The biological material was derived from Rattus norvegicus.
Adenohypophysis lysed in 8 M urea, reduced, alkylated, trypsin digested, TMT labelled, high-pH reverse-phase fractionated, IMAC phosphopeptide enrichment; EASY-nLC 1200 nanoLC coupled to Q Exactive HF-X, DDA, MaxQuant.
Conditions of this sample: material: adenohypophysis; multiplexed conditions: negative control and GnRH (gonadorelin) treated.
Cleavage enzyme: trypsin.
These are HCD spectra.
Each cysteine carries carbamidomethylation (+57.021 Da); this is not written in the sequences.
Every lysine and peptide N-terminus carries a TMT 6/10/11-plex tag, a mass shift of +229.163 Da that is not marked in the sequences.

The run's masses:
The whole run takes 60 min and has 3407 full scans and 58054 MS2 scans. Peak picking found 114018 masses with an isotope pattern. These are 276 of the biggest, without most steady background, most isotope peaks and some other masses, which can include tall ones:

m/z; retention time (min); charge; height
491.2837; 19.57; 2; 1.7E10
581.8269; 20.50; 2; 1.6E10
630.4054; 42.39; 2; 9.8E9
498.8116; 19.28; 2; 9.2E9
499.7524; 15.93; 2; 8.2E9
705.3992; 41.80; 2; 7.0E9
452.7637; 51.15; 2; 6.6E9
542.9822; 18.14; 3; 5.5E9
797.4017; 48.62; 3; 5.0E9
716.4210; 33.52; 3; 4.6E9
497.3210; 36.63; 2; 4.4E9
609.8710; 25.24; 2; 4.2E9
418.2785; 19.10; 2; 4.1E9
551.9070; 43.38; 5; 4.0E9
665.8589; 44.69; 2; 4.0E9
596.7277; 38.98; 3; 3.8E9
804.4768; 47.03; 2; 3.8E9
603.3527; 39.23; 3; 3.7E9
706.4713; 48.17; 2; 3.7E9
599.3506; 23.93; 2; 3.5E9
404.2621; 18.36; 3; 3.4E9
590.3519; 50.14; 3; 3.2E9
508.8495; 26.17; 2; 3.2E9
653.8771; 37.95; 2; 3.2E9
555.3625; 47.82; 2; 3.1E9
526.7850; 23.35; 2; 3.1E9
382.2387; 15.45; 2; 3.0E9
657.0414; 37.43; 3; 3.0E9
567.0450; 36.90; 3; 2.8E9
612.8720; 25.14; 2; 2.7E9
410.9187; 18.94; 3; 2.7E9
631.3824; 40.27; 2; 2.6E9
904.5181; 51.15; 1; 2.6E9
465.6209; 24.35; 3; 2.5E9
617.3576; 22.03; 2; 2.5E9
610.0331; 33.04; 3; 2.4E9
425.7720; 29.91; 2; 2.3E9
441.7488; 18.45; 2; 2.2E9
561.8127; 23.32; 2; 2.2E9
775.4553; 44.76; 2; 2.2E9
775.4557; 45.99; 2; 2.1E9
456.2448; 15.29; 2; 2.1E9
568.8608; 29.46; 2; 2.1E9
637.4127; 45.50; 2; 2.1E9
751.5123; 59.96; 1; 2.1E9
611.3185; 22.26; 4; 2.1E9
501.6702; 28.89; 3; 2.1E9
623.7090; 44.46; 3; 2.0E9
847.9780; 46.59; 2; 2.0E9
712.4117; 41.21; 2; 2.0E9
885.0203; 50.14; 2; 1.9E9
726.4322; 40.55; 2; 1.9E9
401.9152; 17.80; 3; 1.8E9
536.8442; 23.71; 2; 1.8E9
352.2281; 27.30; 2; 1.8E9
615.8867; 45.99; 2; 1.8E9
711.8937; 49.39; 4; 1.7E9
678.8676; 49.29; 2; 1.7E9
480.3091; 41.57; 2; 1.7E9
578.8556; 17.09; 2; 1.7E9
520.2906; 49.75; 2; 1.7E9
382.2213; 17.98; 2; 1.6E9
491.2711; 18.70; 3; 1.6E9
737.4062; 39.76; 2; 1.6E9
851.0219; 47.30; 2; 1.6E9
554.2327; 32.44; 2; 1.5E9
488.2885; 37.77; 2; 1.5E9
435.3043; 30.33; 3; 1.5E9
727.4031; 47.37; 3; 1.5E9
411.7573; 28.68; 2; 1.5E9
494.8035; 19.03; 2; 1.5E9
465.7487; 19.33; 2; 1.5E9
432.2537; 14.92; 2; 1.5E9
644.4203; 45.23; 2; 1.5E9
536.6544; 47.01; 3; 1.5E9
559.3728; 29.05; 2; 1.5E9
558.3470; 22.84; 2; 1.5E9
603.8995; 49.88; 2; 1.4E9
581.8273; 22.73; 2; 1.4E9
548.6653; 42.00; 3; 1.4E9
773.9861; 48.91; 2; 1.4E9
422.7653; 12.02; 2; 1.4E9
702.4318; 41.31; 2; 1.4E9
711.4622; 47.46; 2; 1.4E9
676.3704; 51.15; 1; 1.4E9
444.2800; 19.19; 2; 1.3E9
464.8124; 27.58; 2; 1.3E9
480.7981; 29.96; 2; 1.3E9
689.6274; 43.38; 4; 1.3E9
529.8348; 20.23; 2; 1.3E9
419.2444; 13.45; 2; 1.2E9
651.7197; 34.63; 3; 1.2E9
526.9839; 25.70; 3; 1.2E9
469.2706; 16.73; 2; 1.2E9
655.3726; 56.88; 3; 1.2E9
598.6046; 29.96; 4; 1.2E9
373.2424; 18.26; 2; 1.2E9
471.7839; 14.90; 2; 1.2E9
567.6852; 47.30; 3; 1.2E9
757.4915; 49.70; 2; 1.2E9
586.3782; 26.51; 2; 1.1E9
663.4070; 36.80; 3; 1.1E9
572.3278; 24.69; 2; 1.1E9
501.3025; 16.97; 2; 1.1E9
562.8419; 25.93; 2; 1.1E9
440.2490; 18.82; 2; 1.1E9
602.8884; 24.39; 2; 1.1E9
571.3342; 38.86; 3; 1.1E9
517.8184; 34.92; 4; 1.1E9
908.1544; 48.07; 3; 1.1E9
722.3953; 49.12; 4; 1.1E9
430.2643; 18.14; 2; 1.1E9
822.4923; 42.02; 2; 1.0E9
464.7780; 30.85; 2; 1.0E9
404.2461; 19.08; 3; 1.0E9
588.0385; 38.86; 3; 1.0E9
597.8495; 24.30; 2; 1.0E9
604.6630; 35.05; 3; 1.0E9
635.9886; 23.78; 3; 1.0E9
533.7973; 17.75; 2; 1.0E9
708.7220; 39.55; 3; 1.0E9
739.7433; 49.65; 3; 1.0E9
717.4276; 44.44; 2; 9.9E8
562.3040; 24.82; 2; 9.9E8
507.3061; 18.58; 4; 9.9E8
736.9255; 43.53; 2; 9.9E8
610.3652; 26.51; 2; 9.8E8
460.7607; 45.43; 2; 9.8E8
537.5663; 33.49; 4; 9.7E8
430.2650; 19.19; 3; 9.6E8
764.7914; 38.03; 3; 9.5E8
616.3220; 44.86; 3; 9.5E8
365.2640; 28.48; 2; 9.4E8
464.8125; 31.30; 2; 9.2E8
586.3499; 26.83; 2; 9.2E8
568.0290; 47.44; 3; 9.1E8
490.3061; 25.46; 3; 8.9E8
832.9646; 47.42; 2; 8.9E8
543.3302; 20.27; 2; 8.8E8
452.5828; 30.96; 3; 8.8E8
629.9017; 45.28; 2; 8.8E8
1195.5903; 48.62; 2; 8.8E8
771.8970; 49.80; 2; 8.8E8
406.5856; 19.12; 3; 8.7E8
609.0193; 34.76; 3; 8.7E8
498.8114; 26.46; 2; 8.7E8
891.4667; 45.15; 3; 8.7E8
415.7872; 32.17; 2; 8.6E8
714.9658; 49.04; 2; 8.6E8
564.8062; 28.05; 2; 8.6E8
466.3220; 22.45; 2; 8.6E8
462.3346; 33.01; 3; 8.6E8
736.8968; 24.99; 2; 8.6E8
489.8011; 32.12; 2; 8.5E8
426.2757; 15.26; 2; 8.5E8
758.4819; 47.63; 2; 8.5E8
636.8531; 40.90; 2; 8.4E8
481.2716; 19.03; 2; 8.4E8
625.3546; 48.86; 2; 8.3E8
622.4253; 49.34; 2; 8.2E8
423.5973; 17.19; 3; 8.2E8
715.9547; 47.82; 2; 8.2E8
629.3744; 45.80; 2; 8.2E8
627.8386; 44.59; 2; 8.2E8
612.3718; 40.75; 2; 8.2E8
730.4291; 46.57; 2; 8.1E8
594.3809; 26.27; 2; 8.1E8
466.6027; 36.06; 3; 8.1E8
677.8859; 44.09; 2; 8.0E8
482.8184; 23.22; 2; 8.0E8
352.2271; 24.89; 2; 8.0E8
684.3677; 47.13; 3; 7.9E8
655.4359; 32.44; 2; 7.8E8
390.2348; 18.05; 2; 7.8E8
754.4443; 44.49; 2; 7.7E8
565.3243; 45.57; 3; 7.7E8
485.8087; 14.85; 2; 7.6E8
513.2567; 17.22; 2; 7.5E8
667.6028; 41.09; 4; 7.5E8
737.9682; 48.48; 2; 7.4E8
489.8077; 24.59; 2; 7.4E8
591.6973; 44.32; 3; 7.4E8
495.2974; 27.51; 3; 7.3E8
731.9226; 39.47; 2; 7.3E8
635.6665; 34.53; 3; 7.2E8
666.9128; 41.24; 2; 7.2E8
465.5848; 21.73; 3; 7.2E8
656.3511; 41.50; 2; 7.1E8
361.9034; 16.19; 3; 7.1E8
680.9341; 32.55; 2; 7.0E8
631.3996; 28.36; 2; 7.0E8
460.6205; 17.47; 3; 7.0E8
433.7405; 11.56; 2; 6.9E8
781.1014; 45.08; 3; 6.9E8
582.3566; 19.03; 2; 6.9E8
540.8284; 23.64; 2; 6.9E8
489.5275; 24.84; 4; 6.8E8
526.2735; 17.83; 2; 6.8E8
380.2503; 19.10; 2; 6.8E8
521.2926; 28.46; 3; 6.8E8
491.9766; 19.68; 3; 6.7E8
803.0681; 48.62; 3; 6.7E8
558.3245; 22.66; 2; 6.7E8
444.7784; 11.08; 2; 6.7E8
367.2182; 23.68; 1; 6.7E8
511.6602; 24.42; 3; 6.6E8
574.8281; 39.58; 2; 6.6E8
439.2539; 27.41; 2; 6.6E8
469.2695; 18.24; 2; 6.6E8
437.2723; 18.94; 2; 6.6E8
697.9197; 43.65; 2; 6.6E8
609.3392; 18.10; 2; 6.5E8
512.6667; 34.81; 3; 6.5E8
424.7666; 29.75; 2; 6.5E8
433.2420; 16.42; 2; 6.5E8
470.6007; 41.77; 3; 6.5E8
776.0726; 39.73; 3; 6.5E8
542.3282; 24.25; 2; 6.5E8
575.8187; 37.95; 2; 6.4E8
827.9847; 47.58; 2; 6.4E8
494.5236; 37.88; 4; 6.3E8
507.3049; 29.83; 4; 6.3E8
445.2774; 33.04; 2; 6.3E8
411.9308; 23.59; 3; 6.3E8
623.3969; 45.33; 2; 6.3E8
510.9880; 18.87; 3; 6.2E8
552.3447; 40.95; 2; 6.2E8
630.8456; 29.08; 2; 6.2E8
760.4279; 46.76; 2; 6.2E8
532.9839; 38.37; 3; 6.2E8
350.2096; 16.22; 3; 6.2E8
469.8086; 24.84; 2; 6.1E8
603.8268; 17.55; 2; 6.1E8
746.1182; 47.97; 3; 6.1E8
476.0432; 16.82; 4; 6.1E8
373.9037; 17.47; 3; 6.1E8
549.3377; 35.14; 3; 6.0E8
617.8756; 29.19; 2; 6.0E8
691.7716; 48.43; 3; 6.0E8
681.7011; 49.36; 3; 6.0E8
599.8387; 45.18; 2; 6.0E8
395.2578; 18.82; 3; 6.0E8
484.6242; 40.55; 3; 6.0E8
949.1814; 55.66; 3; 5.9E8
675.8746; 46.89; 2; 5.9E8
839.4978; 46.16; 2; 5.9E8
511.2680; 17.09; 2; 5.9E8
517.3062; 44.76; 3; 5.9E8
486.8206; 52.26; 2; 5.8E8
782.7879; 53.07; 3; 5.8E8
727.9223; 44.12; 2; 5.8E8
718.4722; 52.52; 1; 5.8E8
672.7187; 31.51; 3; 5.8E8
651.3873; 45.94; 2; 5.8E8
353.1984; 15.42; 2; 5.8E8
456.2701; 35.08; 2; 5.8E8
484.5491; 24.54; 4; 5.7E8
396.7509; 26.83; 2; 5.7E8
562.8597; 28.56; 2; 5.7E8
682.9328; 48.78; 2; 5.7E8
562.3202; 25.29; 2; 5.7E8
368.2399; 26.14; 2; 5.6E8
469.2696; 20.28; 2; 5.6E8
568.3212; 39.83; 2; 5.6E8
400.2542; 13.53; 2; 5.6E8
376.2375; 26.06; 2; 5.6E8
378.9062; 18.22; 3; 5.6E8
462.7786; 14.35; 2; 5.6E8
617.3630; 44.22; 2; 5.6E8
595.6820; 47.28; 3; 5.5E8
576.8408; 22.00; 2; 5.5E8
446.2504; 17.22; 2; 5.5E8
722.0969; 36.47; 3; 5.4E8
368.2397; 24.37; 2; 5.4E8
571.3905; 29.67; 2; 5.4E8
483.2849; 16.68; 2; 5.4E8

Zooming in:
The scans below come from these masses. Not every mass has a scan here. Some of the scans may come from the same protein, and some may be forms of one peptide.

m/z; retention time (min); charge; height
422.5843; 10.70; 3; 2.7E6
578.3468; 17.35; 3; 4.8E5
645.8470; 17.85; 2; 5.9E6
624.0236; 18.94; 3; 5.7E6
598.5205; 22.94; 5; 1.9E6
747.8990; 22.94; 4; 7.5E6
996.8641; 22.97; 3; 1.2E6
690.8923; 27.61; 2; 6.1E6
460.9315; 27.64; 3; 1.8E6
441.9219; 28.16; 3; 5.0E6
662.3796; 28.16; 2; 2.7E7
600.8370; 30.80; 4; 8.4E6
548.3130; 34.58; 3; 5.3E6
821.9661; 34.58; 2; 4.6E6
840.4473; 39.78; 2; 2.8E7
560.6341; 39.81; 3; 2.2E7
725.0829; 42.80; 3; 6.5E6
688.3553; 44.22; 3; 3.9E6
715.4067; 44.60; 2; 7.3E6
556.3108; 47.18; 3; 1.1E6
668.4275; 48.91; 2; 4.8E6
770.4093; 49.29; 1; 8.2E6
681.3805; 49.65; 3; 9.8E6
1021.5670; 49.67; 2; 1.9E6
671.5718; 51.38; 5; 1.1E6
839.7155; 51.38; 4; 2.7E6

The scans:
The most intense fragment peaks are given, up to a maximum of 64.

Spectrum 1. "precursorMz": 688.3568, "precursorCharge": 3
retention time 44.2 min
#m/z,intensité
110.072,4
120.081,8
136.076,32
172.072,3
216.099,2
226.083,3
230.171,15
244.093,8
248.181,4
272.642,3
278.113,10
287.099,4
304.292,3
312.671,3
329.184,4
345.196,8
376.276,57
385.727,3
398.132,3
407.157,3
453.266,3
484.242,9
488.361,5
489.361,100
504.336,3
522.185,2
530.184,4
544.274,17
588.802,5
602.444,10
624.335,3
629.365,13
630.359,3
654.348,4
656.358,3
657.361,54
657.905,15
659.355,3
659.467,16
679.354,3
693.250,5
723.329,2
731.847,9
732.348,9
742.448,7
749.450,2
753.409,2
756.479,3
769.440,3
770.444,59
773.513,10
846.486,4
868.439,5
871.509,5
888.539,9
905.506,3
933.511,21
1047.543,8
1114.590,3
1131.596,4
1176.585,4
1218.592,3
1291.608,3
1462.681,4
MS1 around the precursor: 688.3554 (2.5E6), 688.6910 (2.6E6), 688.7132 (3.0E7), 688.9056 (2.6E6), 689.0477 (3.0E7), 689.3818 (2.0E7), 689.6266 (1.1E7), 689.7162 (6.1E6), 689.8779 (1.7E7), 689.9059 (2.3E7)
ID: GYGFVDFDSPSSAQK
Confidence: 99%
Peak identities: y1 at 376.276; imm(Y) at 136.076; y7 at 933.511; whole tag at 230.171; imm(F) at 120.081; b6 at 868.439; y6 at 846.486; b4 at 654.348; y2 at 504.336; y5 at 749.450; b5 at 753.409
Looks chimeric with: GPCIIYNEDNGIIK [z=3] - y2 at 489.361; b3 at 544.274; y3 at 602.444; b4 at 657.361; y4 at 659.467; b5 at 770.444; y5 at 773.513; y6 at 888.539; b7 at 1047.543; b8 at 1176.585; b11 at 1462.681

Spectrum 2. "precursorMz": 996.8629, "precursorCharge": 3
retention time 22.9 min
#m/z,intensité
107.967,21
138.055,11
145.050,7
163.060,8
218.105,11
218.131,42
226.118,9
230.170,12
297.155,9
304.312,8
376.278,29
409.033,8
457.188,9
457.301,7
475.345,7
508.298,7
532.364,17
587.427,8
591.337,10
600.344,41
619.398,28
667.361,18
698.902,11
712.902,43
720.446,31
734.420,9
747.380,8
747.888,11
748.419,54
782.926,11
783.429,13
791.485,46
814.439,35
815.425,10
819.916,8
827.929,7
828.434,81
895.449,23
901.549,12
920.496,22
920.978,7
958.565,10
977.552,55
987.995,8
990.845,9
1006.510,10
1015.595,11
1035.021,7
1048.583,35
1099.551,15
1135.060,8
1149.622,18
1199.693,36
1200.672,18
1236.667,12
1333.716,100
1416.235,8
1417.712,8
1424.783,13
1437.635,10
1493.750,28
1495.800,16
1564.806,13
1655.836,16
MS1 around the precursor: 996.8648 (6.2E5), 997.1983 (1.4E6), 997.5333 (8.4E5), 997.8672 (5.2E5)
ID: KGEQGGPSPQACPSTAGEATSGVK
Confidence: 99%
Peak identities: y12 at 1333.716; b12++ at 828.434; y8 at 977.552; b11++ at 748.419; y6 at 791.485; b10++ at 712.902; b8++ at 600.344; b8 at 1199.693; y9 at 1048.583; y5 at 720.446; y1 at 376.278; y13 at 1493.750; y4 at 619.398; y16++ at 895.449; y12++ at 667.361; y10 at 1149.622; y3 at 532.364; b12 at 1655.836; b11 at 1495.800; b18++ at 1099.551; b10 at 1424.783; y14 at 1564.806; whole tag at 230.170; b4 at 901.549; y11 at 1236.667; b6 at 1015.595; y13++ isotope at 747.888; b5 at 958.565; b8-H2O++ at 591.337; b16++ at 1006.510; int(PQAC) at 457.188; int(PQA) at 297.155; prec-H2O+++ at 990.845; int(PQ) at 226.118; b19++ at 1135.060; b1 at 587.427; y13++ at 747.380; b12-NH3++ at 819.916; y2 at 475.345; b17++ at 1035.021; b6++ at 508.298

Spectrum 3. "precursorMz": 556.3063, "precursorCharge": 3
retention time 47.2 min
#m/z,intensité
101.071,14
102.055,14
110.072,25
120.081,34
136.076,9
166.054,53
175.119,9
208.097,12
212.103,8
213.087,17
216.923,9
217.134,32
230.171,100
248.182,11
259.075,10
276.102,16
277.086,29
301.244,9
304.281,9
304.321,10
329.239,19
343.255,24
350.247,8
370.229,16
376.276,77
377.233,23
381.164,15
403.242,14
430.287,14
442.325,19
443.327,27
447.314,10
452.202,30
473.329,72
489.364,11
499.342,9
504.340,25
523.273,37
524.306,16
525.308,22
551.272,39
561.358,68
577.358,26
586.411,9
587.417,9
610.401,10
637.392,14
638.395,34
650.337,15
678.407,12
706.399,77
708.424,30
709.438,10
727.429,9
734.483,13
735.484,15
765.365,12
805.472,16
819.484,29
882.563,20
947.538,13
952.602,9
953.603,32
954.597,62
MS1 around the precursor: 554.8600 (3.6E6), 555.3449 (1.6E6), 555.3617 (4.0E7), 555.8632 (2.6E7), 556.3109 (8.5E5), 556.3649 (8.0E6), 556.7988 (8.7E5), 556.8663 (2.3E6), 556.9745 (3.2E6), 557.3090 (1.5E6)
ID: unidentified

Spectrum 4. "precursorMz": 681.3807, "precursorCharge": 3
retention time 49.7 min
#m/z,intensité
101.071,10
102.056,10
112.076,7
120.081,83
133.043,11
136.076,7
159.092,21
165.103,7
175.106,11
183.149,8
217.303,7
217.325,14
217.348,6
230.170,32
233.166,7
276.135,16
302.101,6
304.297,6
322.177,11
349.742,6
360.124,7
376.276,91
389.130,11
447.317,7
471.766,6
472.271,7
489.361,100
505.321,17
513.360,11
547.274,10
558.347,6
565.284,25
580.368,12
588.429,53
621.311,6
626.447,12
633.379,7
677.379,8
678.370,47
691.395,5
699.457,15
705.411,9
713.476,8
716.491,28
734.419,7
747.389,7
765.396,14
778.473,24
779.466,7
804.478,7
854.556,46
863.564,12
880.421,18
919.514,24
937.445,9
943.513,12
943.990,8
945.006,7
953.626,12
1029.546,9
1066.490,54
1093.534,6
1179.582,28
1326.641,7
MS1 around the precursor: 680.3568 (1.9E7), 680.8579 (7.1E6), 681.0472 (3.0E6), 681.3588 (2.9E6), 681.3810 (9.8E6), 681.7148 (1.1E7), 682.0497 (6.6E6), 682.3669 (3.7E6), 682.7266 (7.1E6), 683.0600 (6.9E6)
ID: DGYISN[+0.9840]GELFQVLK
Confidence: 99%
Peak identities: y2 at 489.361; y1 at 376.276; imm(F) at 120.081; b8 at 1066.490; y3 at 588.429; b4 at 678.370; whole tag at 230.170; y4 at 716.491; b9 at 1179.582; b3 at 565.284; b6 at 880.421; int(FQ) at 276.135; y4-NH3 at 699.457; b5 at 765.396; y5 at 863.564; int(SN[+0.9840]GE) at 389.130; imm(Q) at 101.071; b3-H2O at 547.274; imm(E) at 102.056; b7 at 937.445; b5-H2O at 747.389; b10 at 1326.641; imm(Y) at 136.076; int(N[+0.9840]GE) at 302.101

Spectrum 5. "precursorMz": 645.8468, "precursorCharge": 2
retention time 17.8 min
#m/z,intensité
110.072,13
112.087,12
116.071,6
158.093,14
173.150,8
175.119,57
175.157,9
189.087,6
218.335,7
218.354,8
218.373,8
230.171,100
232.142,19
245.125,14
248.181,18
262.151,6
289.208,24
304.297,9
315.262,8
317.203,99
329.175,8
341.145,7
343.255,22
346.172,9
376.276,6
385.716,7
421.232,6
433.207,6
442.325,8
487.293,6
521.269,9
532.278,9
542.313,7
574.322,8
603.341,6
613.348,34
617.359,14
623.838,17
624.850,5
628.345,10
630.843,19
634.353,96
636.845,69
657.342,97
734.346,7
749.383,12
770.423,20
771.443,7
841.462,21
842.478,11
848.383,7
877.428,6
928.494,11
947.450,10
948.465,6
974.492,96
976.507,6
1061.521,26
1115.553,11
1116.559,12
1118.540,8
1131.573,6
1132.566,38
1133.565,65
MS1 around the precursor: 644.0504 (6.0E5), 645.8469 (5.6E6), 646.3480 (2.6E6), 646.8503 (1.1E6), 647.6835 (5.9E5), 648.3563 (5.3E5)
ID: SPQDLASTSR
Confidence: 99%
Peak identities: whole tag at 230.171; b1 at 317.203; b4 at 657.342; y6 at 634.353; y9 at 974.492; prec-H2O++ at 636.845; y1 at 175.119; a1 at 289.208; b6 at 841.462; b5 at 770.423; y2-NH3 at 245.125; y1-NH3 at 158.093; imm(R-NH3) at 112.087; y7 at 749.383; b7 at 928.494; y3-NH3 at 346.172; y5 at 521.269; b3 at 542.313; int(PQD) at 341.145; y2 at 262.151; y4-NH3 at 433.207; int(ST) at 189.087

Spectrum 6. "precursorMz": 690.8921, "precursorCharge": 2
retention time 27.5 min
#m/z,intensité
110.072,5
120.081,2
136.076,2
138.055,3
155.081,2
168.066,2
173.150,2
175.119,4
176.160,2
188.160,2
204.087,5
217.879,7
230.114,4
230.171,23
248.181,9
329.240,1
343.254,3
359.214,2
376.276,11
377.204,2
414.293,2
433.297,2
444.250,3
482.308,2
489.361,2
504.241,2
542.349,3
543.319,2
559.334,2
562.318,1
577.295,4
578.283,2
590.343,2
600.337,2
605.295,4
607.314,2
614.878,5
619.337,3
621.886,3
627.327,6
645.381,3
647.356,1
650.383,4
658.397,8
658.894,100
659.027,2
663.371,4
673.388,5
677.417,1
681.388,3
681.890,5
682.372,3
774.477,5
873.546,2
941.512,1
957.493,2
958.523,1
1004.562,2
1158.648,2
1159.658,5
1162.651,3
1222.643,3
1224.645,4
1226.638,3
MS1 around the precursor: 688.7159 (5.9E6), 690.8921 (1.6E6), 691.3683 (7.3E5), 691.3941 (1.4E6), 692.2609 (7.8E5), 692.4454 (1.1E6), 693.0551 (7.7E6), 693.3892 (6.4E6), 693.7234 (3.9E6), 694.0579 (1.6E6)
ID: M[+15.9949]MVGNNLK
Confidence: 90%
Peak identities: prec-CH4SO++ at 658.894; whole tag at 230.171; y1 at 376.276; y5 at 774.477; prec-H2O++ at 681.890; b2-CH4SO at 444.250; prec-NH3++ at 682.372; y7 at 1004.562; y2 at 489.361; b1 at 377.204; b3-CH4SO at 543.319; y6 at 873.546; b4-CH4SO at 600.337; b3 at 607.314; b7-CH4SO at 941.512

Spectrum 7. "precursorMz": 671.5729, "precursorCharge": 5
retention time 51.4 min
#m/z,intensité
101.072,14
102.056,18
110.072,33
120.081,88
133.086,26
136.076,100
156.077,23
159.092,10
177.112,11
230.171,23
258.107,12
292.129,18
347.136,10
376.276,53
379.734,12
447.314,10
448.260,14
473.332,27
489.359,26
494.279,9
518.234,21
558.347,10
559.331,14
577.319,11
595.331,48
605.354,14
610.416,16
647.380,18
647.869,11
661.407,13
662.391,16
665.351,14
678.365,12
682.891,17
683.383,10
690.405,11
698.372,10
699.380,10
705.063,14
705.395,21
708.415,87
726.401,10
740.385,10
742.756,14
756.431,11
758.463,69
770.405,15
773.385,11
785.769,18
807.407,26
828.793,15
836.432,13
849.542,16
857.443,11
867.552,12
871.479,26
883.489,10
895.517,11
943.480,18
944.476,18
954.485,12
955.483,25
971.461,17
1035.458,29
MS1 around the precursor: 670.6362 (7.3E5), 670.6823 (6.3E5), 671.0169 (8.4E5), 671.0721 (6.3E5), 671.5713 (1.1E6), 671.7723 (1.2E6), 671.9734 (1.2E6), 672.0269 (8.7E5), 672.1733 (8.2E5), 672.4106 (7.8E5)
ID: TYTIYQELEKDFAAEVVHPGDLK
Confidence: 99%
Peak identities: imm(Y) at 136.076; imm(F) at 120.081; b4 at 708.415; y5 at 758.463; y1 at 376.276; b3 at 595.331; imm(H) at 110.072; b5 at 871.479; y2 at 489.359; whole tag at 230.171; y15+++ isotope at 705.395; imm(E) at 102.056; int(YQ) at 292.129; y17+++ at 785.769; y10++ at 647.380; y11++ at 682.891; imm(Q) at 101.072; y6++ at 448.260; y16+++ at 742.756; y15+++ at 705.063; y4 at 661.407; int(QE) at 258.107; y5++ at 379.734; y12++ at 756.431; b3-H2O at 577.319; b4-H2O at 690.405; y6 at 895.517; b2 at 494.279

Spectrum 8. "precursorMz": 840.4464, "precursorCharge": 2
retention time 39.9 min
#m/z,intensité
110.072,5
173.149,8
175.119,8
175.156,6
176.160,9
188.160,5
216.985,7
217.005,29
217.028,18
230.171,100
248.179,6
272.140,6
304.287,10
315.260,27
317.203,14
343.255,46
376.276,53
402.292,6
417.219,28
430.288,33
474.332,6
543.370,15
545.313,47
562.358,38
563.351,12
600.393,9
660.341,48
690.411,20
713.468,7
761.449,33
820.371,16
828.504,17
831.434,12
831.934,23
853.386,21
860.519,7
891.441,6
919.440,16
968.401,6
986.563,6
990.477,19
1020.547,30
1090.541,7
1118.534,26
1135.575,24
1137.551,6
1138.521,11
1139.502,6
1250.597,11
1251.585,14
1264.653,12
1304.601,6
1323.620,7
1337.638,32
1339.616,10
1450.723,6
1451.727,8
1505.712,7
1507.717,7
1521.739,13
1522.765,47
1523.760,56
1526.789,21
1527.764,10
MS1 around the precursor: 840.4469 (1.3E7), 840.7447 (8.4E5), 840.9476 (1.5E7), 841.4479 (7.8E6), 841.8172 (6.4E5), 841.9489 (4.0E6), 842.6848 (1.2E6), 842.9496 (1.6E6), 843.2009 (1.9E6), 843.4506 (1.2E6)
ID: ISDDCVAQWK
Confidence: 99%
Peak identities: whole tag at 230.171; y1 at 376.276; b4 at 660.341; b3 at 545.313; b1 at 343.255; y2 at 562.358; y4 at 761.449; b2 at 430.288; y9 at 1337.638; y6 at 1020.547; a1 at 315.260; b8 at 1118.534; y7 at 1135.575; prec-NH3++ at 831.934; y3 at 690.411; b7 at 990.477; b6 at 919.440; b5 at 820.371; prec-H2O++ at 831.434; y8 at 1250.597; a8 at 1090.541; y5 at 860.519; a6 at 891.441; a2 at 402.292

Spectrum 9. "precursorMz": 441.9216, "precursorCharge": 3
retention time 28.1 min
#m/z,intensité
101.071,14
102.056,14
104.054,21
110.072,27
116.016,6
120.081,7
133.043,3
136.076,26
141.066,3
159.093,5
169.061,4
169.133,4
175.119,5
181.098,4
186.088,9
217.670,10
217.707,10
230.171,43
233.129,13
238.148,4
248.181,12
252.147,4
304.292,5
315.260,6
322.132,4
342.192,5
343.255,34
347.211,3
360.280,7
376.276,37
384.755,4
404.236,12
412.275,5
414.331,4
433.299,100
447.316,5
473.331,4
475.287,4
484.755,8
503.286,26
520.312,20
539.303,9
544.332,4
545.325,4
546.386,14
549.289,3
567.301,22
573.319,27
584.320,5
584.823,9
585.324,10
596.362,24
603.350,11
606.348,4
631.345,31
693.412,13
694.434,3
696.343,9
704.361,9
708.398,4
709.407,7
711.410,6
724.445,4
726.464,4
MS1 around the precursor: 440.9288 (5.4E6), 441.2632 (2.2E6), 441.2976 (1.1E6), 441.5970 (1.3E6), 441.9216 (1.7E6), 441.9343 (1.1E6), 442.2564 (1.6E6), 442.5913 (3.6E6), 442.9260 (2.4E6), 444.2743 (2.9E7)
ID: LCQPYGK
Confidence: 99%
Peak identities: y2 at 433.299; whole tag at 230.171; y1 at 376.276; b1 at 343.255; b3 at 631.345; imm(Y) at 136.076; b2 at 503.286; y3 at 596.362; imm(Q) at 101.071; y4 at 693.412; a3 at 603.350; a1 at 315.260; a2 at 475.287; imm(C(cam)) at 133.043; y4++ at 347.211

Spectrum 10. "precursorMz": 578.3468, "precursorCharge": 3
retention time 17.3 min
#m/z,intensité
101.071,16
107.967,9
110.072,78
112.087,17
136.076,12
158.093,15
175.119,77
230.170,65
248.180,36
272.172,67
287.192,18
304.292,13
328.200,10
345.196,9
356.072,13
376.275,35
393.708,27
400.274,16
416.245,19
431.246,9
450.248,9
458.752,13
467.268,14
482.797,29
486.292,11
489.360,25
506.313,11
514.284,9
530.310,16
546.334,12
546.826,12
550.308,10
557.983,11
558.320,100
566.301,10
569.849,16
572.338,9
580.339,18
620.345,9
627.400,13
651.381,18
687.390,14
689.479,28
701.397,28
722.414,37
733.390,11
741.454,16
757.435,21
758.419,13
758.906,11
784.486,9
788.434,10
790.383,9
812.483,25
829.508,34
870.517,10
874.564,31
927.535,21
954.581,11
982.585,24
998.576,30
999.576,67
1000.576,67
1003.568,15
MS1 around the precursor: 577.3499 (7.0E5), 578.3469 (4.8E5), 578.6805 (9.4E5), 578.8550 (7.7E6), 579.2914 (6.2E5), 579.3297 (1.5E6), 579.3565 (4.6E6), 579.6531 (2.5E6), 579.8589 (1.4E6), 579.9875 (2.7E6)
ID: NHVAAHGQSLLK
Confidence: 99%
Peak identities: imm(H) at 110.072; whole tag at 230.170; b5 at 722.414; y1 at 376.275; y6 at 874.564; y4 at 689.479; y2 at 489.360; b3 at 580.339; b4 at 651.381; imm(Q) at 101.071; b7++ at 458.752; y7++ at 506.313; b9++ at 566.301; prec-H2O+++ at 572.338

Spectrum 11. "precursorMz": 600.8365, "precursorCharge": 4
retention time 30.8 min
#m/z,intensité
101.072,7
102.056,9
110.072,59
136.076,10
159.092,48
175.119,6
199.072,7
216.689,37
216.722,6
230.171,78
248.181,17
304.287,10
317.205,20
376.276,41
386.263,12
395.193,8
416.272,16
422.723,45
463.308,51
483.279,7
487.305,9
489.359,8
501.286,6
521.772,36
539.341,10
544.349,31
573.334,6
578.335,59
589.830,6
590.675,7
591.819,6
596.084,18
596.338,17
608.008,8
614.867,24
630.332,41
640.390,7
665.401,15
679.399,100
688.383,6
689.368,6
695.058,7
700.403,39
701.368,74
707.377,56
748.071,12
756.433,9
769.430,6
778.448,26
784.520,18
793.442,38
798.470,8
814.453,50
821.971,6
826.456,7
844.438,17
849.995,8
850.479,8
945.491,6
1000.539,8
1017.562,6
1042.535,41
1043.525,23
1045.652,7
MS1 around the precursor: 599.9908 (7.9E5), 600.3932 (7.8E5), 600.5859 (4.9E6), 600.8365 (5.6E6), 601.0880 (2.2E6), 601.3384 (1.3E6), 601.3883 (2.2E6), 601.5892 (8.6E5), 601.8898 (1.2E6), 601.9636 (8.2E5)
ID: SPSEALWKPTHEDSK via the M+1 peak
Confidence: 99%
Peak identities: b8++ at 679.399; whole tag at 230.171; b5 at 701.368; imm(H) at 110.072; y3 at 578.335; y4 at 707.377; y2 at 463.308; b6 at 814.453; imm(W) at 159.092; y5++ at 422.723; y7 at 1042.535; y1 at 376.276; b4 at 630.332; y8++ at 700.403; y9++ at 793.442; y7++ at 521.772; int(WK) at 544.349; b10++ at 778.448; b1 at 317.205; prec-H2O++++ at 596.084; y5 at 844.438; prec-NH3++++ at 596.338; a2 at 386.263; imm(E) at 102.056; b7 at 1000.539; y10++ at 849.995; b12+++ at 608.008; y11+++ at 590.675; b3-H2O at 483.279; y6 at 945.491; y4-H2O at 689.368; b3 at 501.286

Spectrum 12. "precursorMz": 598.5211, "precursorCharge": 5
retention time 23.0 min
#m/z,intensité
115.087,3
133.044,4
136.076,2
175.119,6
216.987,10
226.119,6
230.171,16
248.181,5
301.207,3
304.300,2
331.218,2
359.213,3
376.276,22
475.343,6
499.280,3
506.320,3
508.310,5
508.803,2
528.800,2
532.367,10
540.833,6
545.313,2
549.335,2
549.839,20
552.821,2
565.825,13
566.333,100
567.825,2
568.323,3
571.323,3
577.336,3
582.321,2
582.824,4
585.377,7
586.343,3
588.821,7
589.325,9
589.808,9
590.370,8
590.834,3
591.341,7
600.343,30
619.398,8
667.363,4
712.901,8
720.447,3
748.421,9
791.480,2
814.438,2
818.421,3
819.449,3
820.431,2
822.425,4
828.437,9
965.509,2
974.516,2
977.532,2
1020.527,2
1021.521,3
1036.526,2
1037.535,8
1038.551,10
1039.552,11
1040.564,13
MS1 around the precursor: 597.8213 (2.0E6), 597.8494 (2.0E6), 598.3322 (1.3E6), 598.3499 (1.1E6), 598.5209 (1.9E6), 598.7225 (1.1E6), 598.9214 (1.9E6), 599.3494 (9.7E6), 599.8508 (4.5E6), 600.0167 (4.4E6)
The same neutral mass as scan 2, in a different charge state and at about the same time. Recurring here: that scan's b12++, y1, y2, y3, y4, y5, y6 and y12++.
ID: KGEQGGPSPQACPSTAGEATSGVK
Confidence: 99%
Peak identities: b8++ at 600.343; y1 at 376.276; whole tag at 230.171; y3 at 532.367; b11++ at 748.421; b12++ at 828.437; y4 at 619.398; b10++ at 712.901; b8-H2O++ at 591.341; y2 at 475.343; b6++ at 508.310; imm(C(cam)) at 133.044; y12++ at 667.363; y5 at 720.447; y6 at 791.480

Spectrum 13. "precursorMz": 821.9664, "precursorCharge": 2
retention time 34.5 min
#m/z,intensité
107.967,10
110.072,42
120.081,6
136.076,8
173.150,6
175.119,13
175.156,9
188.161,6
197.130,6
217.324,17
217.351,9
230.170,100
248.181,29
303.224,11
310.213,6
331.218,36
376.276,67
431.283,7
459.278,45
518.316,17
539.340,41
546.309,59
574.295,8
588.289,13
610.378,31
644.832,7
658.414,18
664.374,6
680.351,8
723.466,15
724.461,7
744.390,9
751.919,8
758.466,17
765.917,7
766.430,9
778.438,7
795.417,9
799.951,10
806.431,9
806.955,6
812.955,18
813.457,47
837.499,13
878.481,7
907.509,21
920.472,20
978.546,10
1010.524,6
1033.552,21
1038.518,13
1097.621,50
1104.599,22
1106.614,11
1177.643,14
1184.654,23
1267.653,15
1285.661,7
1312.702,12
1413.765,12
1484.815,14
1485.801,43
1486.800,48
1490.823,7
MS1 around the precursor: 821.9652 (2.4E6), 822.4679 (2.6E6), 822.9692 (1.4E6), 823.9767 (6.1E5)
ID: TQSPYNLAYK
Confidence: 99%
Peak identities: whole tag at 230.170; y1 at 376.276; b3 at 546.309; y7 at 1097.621; prec-NH3++ at 813.457; b2 at 459.278; y2 at 539.340; b1 at 331.218; y3 at 610.378; y8 at 1184.654; b8 at 1104.599; b7 at 1033.552; b6 at 920.472; prec-H2O++ at 812.955; a3 at 518.316; y4 at 723.466; b9 at 1267.653; y5 at 837.499; y9 at 1312.702; a1 at 303.224; b5 at 806.431; imm(Y) at 136.076; a2 at 431.283

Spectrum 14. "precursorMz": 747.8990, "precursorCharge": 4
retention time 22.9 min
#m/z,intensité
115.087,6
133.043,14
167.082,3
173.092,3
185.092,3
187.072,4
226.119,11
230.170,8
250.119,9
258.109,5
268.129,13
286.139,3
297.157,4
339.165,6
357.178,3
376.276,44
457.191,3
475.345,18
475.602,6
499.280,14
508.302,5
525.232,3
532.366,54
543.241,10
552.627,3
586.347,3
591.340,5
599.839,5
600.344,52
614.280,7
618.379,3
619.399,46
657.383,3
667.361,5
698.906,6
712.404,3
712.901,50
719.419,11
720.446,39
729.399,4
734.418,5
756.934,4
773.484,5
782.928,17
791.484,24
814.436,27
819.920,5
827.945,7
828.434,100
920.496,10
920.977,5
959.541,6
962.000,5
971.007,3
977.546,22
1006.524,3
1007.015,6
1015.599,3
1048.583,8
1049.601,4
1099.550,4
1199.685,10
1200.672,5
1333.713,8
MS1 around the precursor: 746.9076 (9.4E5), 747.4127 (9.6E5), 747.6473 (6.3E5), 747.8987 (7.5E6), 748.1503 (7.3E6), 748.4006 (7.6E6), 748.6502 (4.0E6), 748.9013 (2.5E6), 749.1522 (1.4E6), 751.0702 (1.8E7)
Same neutral mass as scan 2, at another charge and at about the same time. Recurring here: that scan's y3, y4, y5, y6, y8, y9, y12 and y12++.
ID: KGEQGGPSPQACPSTAGEATSGVK
Confidence: 99%
Peak identities: b12++ at 828.434; y3 at 532.366; b8++ at 600.344; b10++ at 712.901; y4 at 619.399; y1 at 376.276; y5 at 720.446; y6 at 791.484; y8 at 977.546; y2 at 475.345; imm(C(cam)) at 133.043; int(PST-H2O) at 268.129; int(PQ) at 226.119; int(PSTAGE) at 543.241; b8 at 1199.685; y9 at 1048.583; y12 at 1333.713; whole tag at 230.170; int(GPSP) at 339.165; y8-H2O at 959.541; b6++ at 508.302; b12-NH3++ at 819.920; b8-H2O++ at 591.340; int(EQ) at 258.109; b15-H2O++ at 962.000; y12++ at 667.361; b18++ at 1099.550; int(PQA) at 297.157; int(GE) at 187.072; int(TA) at 173.092; b15++ at 971.007; int(PS) at 185.092; b6 at 1015.599; b16++ at 1006.524; int(PSTA) at 357.178; int(PST) at 286.139; int(PS-H2O) at 167.082

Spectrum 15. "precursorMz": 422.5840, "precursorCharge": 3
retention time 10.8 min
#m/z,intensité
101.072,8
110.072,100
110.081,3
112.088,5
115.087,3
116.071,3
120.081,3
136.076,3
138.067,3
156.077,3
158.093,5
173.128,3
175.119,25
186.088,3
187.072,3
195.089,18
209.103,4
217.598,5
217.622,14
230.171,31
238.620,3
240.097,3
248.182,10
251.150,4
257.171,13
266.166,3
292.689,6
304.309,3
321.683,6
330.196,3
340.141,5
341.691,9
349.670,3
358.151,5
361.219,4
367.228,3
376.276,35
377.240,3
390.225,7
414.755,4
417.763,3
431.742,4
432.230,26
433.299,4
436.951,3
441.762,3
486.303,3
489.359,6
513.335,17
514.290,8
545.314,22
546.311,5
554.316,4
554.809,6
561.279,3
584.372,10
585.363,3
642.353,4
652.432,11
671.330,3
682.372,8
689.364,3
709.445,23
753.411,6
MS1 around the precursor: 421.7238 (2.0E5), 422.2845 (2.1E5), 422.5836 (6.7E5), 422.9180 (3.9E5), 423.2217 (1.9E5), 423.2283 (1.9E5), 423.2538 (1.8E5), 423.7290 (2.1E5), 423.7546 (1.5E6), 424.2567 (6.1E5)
ID: not identified

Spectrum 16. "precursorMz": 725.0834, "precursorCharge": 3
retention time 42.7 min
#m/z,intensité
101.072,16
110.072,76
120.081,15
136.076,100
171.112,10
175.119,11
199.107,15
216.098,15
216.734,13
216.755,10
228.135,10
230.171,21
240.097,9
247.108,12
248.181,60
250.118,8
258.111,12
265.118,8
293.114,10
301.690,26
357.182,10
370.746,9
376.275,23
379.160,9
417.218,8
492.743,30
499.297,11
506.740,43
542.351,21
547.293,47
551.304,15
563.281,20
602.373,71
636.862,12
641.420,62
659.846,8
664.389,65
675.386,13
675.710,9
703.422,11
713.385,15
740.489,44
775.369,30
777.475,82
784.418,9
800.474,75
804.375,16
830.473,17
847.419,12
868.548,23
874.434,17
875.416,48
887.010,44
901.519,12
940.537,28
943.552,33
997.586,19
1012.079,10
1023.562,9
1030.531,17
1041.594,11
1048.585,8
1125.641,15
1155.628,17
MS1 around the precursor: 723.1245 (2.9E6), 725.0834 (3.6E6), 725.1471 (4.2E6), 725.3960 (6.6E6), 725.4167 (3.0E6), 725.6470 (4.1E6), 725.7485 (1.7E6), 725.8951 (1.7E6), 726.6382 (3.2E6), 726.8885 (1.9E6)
ID: QIAVVQEQFTPTPEK
Confidence: 99%
Peak identities: y5 at 800.474; y3 at 602.373; b4 at 641.420; b5 at 740.489; y3++ at 301.690; b6 at 868.548; y1 at 376.275; b3 at 542.351; whole tag at 230.171; b7 at 997.586; imm(Q) at 101.072; b8 at 1125.641; imm(F) at 120.081; y6 at 901.519; y4 at 703.422; y7 at 1048.585

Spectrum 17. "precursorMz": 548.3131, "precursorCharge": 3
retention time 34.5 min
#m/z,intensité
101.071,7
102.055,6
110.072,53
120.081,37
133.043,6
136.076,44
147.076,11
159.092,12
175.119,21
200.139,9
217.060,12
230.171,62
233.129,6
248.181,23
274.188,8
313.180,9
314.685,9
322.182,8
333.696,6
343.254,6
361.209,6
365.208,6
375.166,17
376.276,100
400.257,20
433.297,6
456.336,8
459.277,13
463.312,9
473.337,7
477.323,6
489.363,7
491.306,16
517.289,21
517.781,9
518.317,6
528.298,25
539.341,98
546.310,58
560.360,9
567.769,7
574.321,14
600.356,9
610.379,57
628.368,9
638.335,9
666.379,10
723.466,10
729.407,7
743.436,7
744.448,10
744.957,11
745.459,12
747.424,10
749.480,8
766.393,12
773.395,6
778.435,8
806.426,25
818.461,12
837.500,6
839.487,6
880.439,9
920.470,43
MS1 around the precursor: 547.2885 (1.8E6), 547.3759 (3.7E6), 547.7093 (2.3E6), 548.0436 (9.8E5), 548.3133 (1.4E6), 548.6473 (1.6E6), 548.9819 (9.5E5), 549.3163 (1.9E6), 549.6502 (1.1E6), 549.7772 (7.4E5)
The same neutral mass as scan 13, in a different charge state and at about the same time. The peaks in common include scan 13's b3, b5, b6, y1, y2, y3, y4 and y5.
ID: TQSPYNLAYK
Confidence: 99%
Peak identities: y1 at 376.276; y2 at 539.341; whole tag at 230.171; b3 at 546.310; y3 at 610.379; imm(Y) at 136.076; b6 at 920.470; b3-H2O at 528.298; b5 at 806.426; int(PYN) at 375.166; b2 at 459.277; y4 at 723.466; a5 at 778.435; imm(Q) at 101.071; a3 at 518.317; y5 at 837.500

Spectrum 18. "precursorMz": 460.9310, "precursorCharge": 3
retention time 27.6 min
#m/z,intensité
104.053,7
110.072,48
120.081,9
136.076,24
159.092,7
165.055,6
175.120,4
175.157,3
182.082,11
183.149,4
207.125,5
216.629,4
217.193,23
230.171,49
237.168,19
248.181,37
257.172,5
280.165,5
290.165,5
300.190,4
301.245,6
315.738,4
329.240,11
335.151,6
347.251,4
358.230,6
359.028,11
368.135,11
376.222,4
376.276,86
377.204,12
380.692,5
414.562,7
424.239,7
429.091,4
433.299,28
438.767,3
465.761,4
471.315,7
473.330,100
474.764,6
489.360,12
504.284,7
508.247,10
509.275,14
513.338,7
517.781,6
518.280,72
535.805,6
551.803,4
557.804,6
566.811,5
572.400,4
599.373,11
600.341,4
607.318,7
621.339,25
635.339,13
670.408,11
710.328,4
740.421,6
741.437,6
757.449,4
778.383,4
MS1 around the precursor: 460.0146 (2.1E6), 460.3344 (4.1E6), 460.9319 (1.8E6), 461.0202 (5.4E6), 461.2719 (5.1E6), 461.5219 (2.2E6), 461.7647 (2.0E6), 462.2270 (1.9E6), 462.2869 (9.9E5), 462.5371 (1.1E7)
Same neutral mass as scan 6, in a different charge state and at about the same time. The peaks in common include that scan's b1, b3, y1 and y2.
ID: M[+15.9949]MVGNNLK
Confidence: 95%
Peak identities: y1 at 376.276; whole tag at 230.171; y2 at 489.360; b1 at 377.204; b2 at 508.247; imm(M) at 104.053; b3 at 607.318; b5 at 778.383; y5-NH3 at 757.449; b4-CH4SO at 600.341

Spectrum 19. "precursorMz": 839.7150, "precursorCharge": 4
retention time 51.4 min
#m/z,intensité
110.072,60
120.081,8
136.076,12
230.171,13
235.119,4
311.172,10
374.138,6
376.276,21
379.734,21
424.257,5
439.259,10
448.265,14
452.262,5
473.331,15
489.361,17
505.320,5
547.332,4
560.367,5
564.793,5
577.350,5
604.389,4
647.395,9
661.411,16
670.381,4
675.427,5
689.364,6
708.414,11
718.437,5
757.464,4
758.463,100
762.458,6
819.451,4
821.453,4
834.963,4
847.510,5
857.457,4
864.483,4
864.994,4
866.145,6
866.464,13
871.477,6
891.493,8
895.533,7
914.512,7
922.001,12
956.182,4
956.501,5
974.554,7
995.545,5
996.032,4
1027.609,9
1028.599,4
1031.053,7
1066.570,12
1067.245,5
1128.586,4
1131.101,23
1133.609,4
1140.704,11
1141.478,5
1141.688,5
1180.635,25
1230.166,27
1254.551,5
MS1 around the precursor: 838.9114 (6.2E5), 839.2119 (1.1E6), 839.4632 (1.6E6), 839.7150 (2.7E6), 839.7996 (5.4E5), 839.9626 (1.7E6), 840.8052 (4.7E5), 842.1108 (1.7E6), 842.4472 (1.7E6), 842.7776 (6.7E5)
ID: TYTIYQELEKDFAAEVVHPGDLK via the M+2 peak
Confidence: 99%
Peak identities: y5 at 758.463; imm(H) at 110.072; b17++ at 1230.166; b16++ at 1180.635; b15++ at 1131.101; y1 at 376.276; y5++ at 379.734; y2 at 489.361; y4 at 661.411; y6++ at 448.265; whole tag at 230.171; b14++ at 1066.570; imm(Y) at 136.076; b11++ at 922.001; b4 at 708.414; y6-H2O++ at 439.259; imm(F) at 120.081; y6 at 895.533; b13++ at 1031.053; b18+++ at 866.145; b5 at 871.477; b12++ at 995.545; int(HP) at 235.119; y3 at 604.389; b7 at 1128.586; prec-NH3++++ at 834.963; b10++ at 864.483; y8++ at 547.332

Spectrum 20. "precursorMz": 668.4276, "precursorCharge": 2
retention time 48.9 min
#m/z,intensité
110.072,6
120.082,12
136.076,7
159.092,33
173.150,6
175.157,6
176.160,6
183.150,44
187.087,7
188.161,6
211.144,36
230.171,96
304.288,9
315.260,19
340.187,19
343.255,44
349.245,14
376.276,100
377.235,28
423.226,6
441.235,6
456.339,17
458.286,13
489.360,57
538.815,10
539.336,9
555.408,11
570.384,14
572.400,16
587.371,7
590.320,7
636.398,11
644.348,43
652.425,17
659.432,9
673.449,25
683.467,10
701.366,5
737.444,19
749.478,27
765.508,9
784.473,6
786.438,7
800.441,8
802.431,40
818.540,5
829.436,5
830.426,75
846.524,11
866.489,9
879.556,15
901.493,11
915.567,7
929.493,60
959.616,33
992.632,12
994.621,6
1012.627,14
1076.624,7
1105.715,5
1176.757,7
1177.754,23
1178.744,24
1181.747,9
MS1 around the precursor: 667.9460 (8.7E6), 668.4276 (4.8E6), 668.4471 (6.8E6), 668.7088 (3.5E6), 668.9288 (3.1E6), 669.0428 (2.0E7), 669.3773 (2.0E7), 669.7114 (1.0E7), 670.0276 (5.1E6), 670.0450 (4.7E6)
ID: FPLPIYK
Confidence: 98%
Peak identities: y1 at 376.276; whole tag at 230.171; y6 at 959.616; b1 at 377.235; y4 at 749.478; y3 at 652.425; a1 at 349.245; imm(F) at 120.082; y2 at 539.336; b3 at 587.371; imm(Y) at 136.076
Looks chimeric with: LDEGWVPLETM[+15.9949]IK [z=3] - y2 at 489.360; y3 at 636.398; b4 at 644.348; y4 at 737.444; b5 at 830.426; y5 at 866.489; b6 at 929.493; y7 at 1076.624

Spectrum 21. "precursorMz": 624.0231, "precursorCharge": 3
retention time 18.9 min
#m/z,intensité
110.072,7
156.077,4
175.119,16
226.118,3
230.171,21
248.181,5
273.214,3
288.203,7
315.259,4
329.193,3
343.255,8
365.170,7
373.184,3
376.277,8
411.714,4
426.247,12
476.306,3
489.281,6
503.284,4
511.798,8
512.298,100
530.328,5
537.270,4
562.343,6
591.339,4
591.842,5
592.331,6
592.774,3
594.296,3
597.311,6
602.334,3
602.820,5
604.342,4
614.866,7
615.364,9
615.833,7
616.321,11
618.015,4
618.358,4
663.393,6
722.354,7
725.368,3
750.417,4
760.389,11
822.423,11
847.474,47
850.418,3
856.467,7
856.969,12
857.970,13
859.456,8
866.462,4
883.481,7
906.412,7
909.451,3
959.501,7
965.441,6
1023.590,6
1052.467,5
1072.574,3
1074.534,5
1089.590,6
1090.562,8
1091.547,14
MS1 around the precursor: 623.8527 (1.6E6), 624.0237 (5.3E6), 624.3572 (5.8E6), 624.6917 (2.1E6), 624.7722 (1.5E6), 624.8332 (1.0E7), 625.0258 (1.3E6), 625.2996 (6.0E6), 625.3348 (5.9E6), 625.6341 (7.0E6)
ID: KYGTDPSTGEK
Confidence: 99%
Peak identities: b5++ at 512.298; y6 at 847.474; whole tag at 230.171; y1 at 376.277; b5 at 1023.590; y3 at 562.343; y4 at 663.393; prec-H2O+++ at 618.015; b7++ at 604.342; y5 at 750.417
Looks chimeric with: LCQEVTNR [z=2] - y1 at 175.119; y4 at 489.281; b2 at 503.284; b4 at 760.389; b5 at 859.456; y7 at 906.412

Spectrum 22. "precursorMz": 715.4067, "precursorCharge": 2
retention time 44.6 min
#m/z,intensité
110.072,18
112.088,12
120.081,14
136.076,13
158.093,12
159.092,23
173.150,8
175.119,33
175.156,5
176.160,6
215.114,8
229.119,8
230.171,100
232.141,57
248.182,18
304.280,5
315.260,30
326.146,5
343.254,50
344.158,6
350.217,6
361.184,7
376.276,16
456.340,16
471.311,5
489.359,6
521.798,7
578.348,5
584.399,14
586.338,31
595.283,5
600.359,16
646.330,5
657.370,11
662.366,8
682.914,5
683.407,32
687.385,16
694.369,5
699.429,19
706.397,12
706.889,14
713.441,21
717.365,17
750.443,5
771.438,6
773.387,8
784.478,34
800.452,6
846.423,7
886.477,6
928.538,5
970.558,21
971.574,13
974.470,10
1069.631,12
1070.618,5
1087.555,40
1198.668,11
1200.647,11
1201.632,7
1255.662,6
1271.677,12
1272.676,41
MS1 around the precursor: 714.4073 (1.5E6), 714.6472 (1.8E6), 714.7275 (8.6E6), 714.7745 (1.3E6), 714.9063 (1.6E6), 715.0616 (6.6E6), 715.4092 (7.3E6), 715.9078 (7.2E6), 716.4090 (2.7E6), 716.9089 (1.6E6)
ID: ILQEAWVEGR
Confidence: 99%
Peak identities: whole tag at 230.171; y2 at 232.141; b1 at 343.254; y9 at 1087.555; b5 at 784.478; y1 at 175.119; a1 at 315.260; imm(W) at 159.092; b4 at 713.441; b6 at 970.558; y6 at 717.365; b2 at 456.340; prec-NH3++ at 706.889; b3 at 584.399; prec-H2O++ at 706.397; y1-NH3 at 158.093; imm(R-NH3) at 112.088; b7 at 1069.631; b8 at 1198.668; y8 at 974.470; y2-NH3 at 215.114; int(VE) at 229.119; y3 at 361.184; y3-NH3 at 344.158; y5 at 646.330

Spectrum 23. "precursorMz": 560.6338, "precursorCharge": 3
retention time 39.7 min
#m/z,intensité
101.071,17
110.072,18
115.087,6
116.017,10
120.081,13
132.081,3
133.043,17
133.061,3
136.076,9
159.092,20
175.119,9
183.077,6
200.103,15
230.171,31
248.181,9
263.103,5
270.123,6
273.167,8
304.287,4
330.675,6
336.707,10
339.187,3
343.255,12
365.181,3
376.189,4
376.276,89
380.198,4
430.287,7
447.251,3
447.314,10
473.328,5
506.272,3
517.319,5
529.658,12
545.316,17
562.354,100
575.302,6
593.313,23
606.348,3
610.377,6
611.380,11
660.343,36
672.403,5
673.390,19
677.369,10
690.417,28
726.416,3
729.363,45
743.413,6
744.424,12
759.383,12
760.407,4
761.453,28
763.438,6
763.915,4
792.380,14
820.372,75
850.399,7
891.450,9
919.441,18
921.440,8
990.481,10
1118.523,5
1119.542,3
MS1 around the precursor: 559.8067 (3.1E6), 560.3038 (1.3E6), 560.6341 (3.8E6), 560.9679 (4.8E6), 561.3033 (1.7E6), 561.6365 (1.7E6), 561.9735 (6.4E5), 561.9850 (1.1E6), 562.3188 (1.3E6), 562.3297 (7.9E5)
The same neutral mass as scan 8, in a different charge state and at about the same time. Recurring here: scan 8's b5, b6, b7, b8, y1, y2, y3 and y4.
ID: ISDDCVAQWK
Confidence: 99%
Peak identities: y2 at 562.354; y1 at 376.276; b5 at 820.372; b4 at 660.343; whole tag at 230.171; y4 at 761.453; y3 at 690.417; imm(W) at 159.092; y3-NH3 at 673.390; b6 at 919.441; b3 at 545.316; imm(C(cam)) at 133.043; imm(Q) at 101.071; int(AQ) at 200.103; a5 at 792.380; b1 at 343.255; y4-NH3 at 744.424; b7 at 990.481; a6 at 891.450; y2-NH3++ at 273.167; b2 at 430.287; y3-H2O at 672.403; a3 at 517.319; b8 at 1118.523

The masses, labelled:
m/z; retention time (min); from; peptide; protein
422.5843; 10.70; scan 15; unassigned; -
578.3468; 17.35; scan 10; NHVAAHGQSLLK; Champ1
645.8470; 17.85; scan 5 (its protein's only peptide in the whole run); SPQDLASTSR; Cbx8 (rests on one peptide)
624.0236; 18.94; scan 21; KYGTDPSTGEK; Ppil2
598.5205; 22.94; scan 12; KGEQGGPSPQACPSTAGEATSGVK; Eif2b4
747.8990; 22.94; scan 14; KGEQGGPSPQACPSTAGEATSGVK; Eif2b4
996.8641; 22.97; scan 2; KGEQGGPSPQACPSTAGEATSGVK; Eif2b4
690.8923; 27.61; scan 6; M[+15.9949]MVGNNLK; Ppp3r1 (or a close relative)
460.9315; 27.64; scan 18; M[+15.9949]MVGNNLK; Ppp3r1 (or a close relative)
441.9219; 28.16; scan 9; LCQPYGK; Rbms2
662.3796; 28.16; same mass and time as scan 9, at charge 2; LCQPYGK; Rbms2
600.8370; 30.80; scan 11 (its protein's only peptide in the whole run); SPSEALWKPTHEDSK via the M+1 peak; Gtf3c4 (rests on one peptide)
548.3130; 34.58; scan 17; TQSPYNLAYK; Atp6ap2
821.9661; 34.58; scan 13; TQSPYNLAYK; Atp6ap2
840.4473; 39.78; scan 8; ISDDCVAQWK; Yars1
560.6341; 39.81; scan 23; ISDDCVAQWK; Yars1
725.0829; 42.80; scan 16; QIAVVQEQFTPTPEK; Clybl
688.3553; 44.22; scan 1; GYGFVDFDSPSSAQK; Rbms2
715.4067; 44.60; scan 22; ILQEAWVEGR; Eif2b4
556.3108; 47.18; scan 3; unassigned; -
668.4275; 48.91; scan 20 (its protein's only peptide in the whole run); FPLPIYK; Slc23a2 (rests on one peptide)
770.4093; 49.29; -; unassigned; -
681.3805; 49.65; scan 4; DGYISN[+0.9840]GELFQVLK; Ppp3r1
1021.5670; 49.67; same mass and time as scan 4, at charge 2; DGYISN[+0.9840]GELFQVLK; Ppp3r1
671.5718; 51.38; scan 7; TYTIYQELEKDFAAEVVHPGDLK; Yars1
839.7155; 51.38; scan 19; TYTIYQELEKDFAAEVVHPGDLK via the M+2 peak; Yars1

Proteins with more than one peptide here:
- Scans 1 and 9: 2 peptides of RNA binding motif, single stranded interacting protein 2 (Rbms2, F7EVG9). These scans cover residues 112-118 and 135-149 of its 418 residues.
- Scans 2, 12, 14 and 22: 2 peptides of Translation initiation factor eIF2B subunit delta (Eif2b4, Q63186). These scans cover residues 119-142 and 346-355 of its 524 residues.
- Scans 4, 6 and 18: 2 peptides of Calcineurin subunit B type 1 (Ppp3r1, P63100). These scans cover residues 104-125 of its 170 residues. 1 of the peptides could also come from a close relative.
- Scans 7, 8, 19 and 23: 2 peptides of Tyrosine--tRNA ligase, cytoplasmic (Yars1, Q4KM49). These scans cover residues 288-310 and 497-506 of its 528 residues.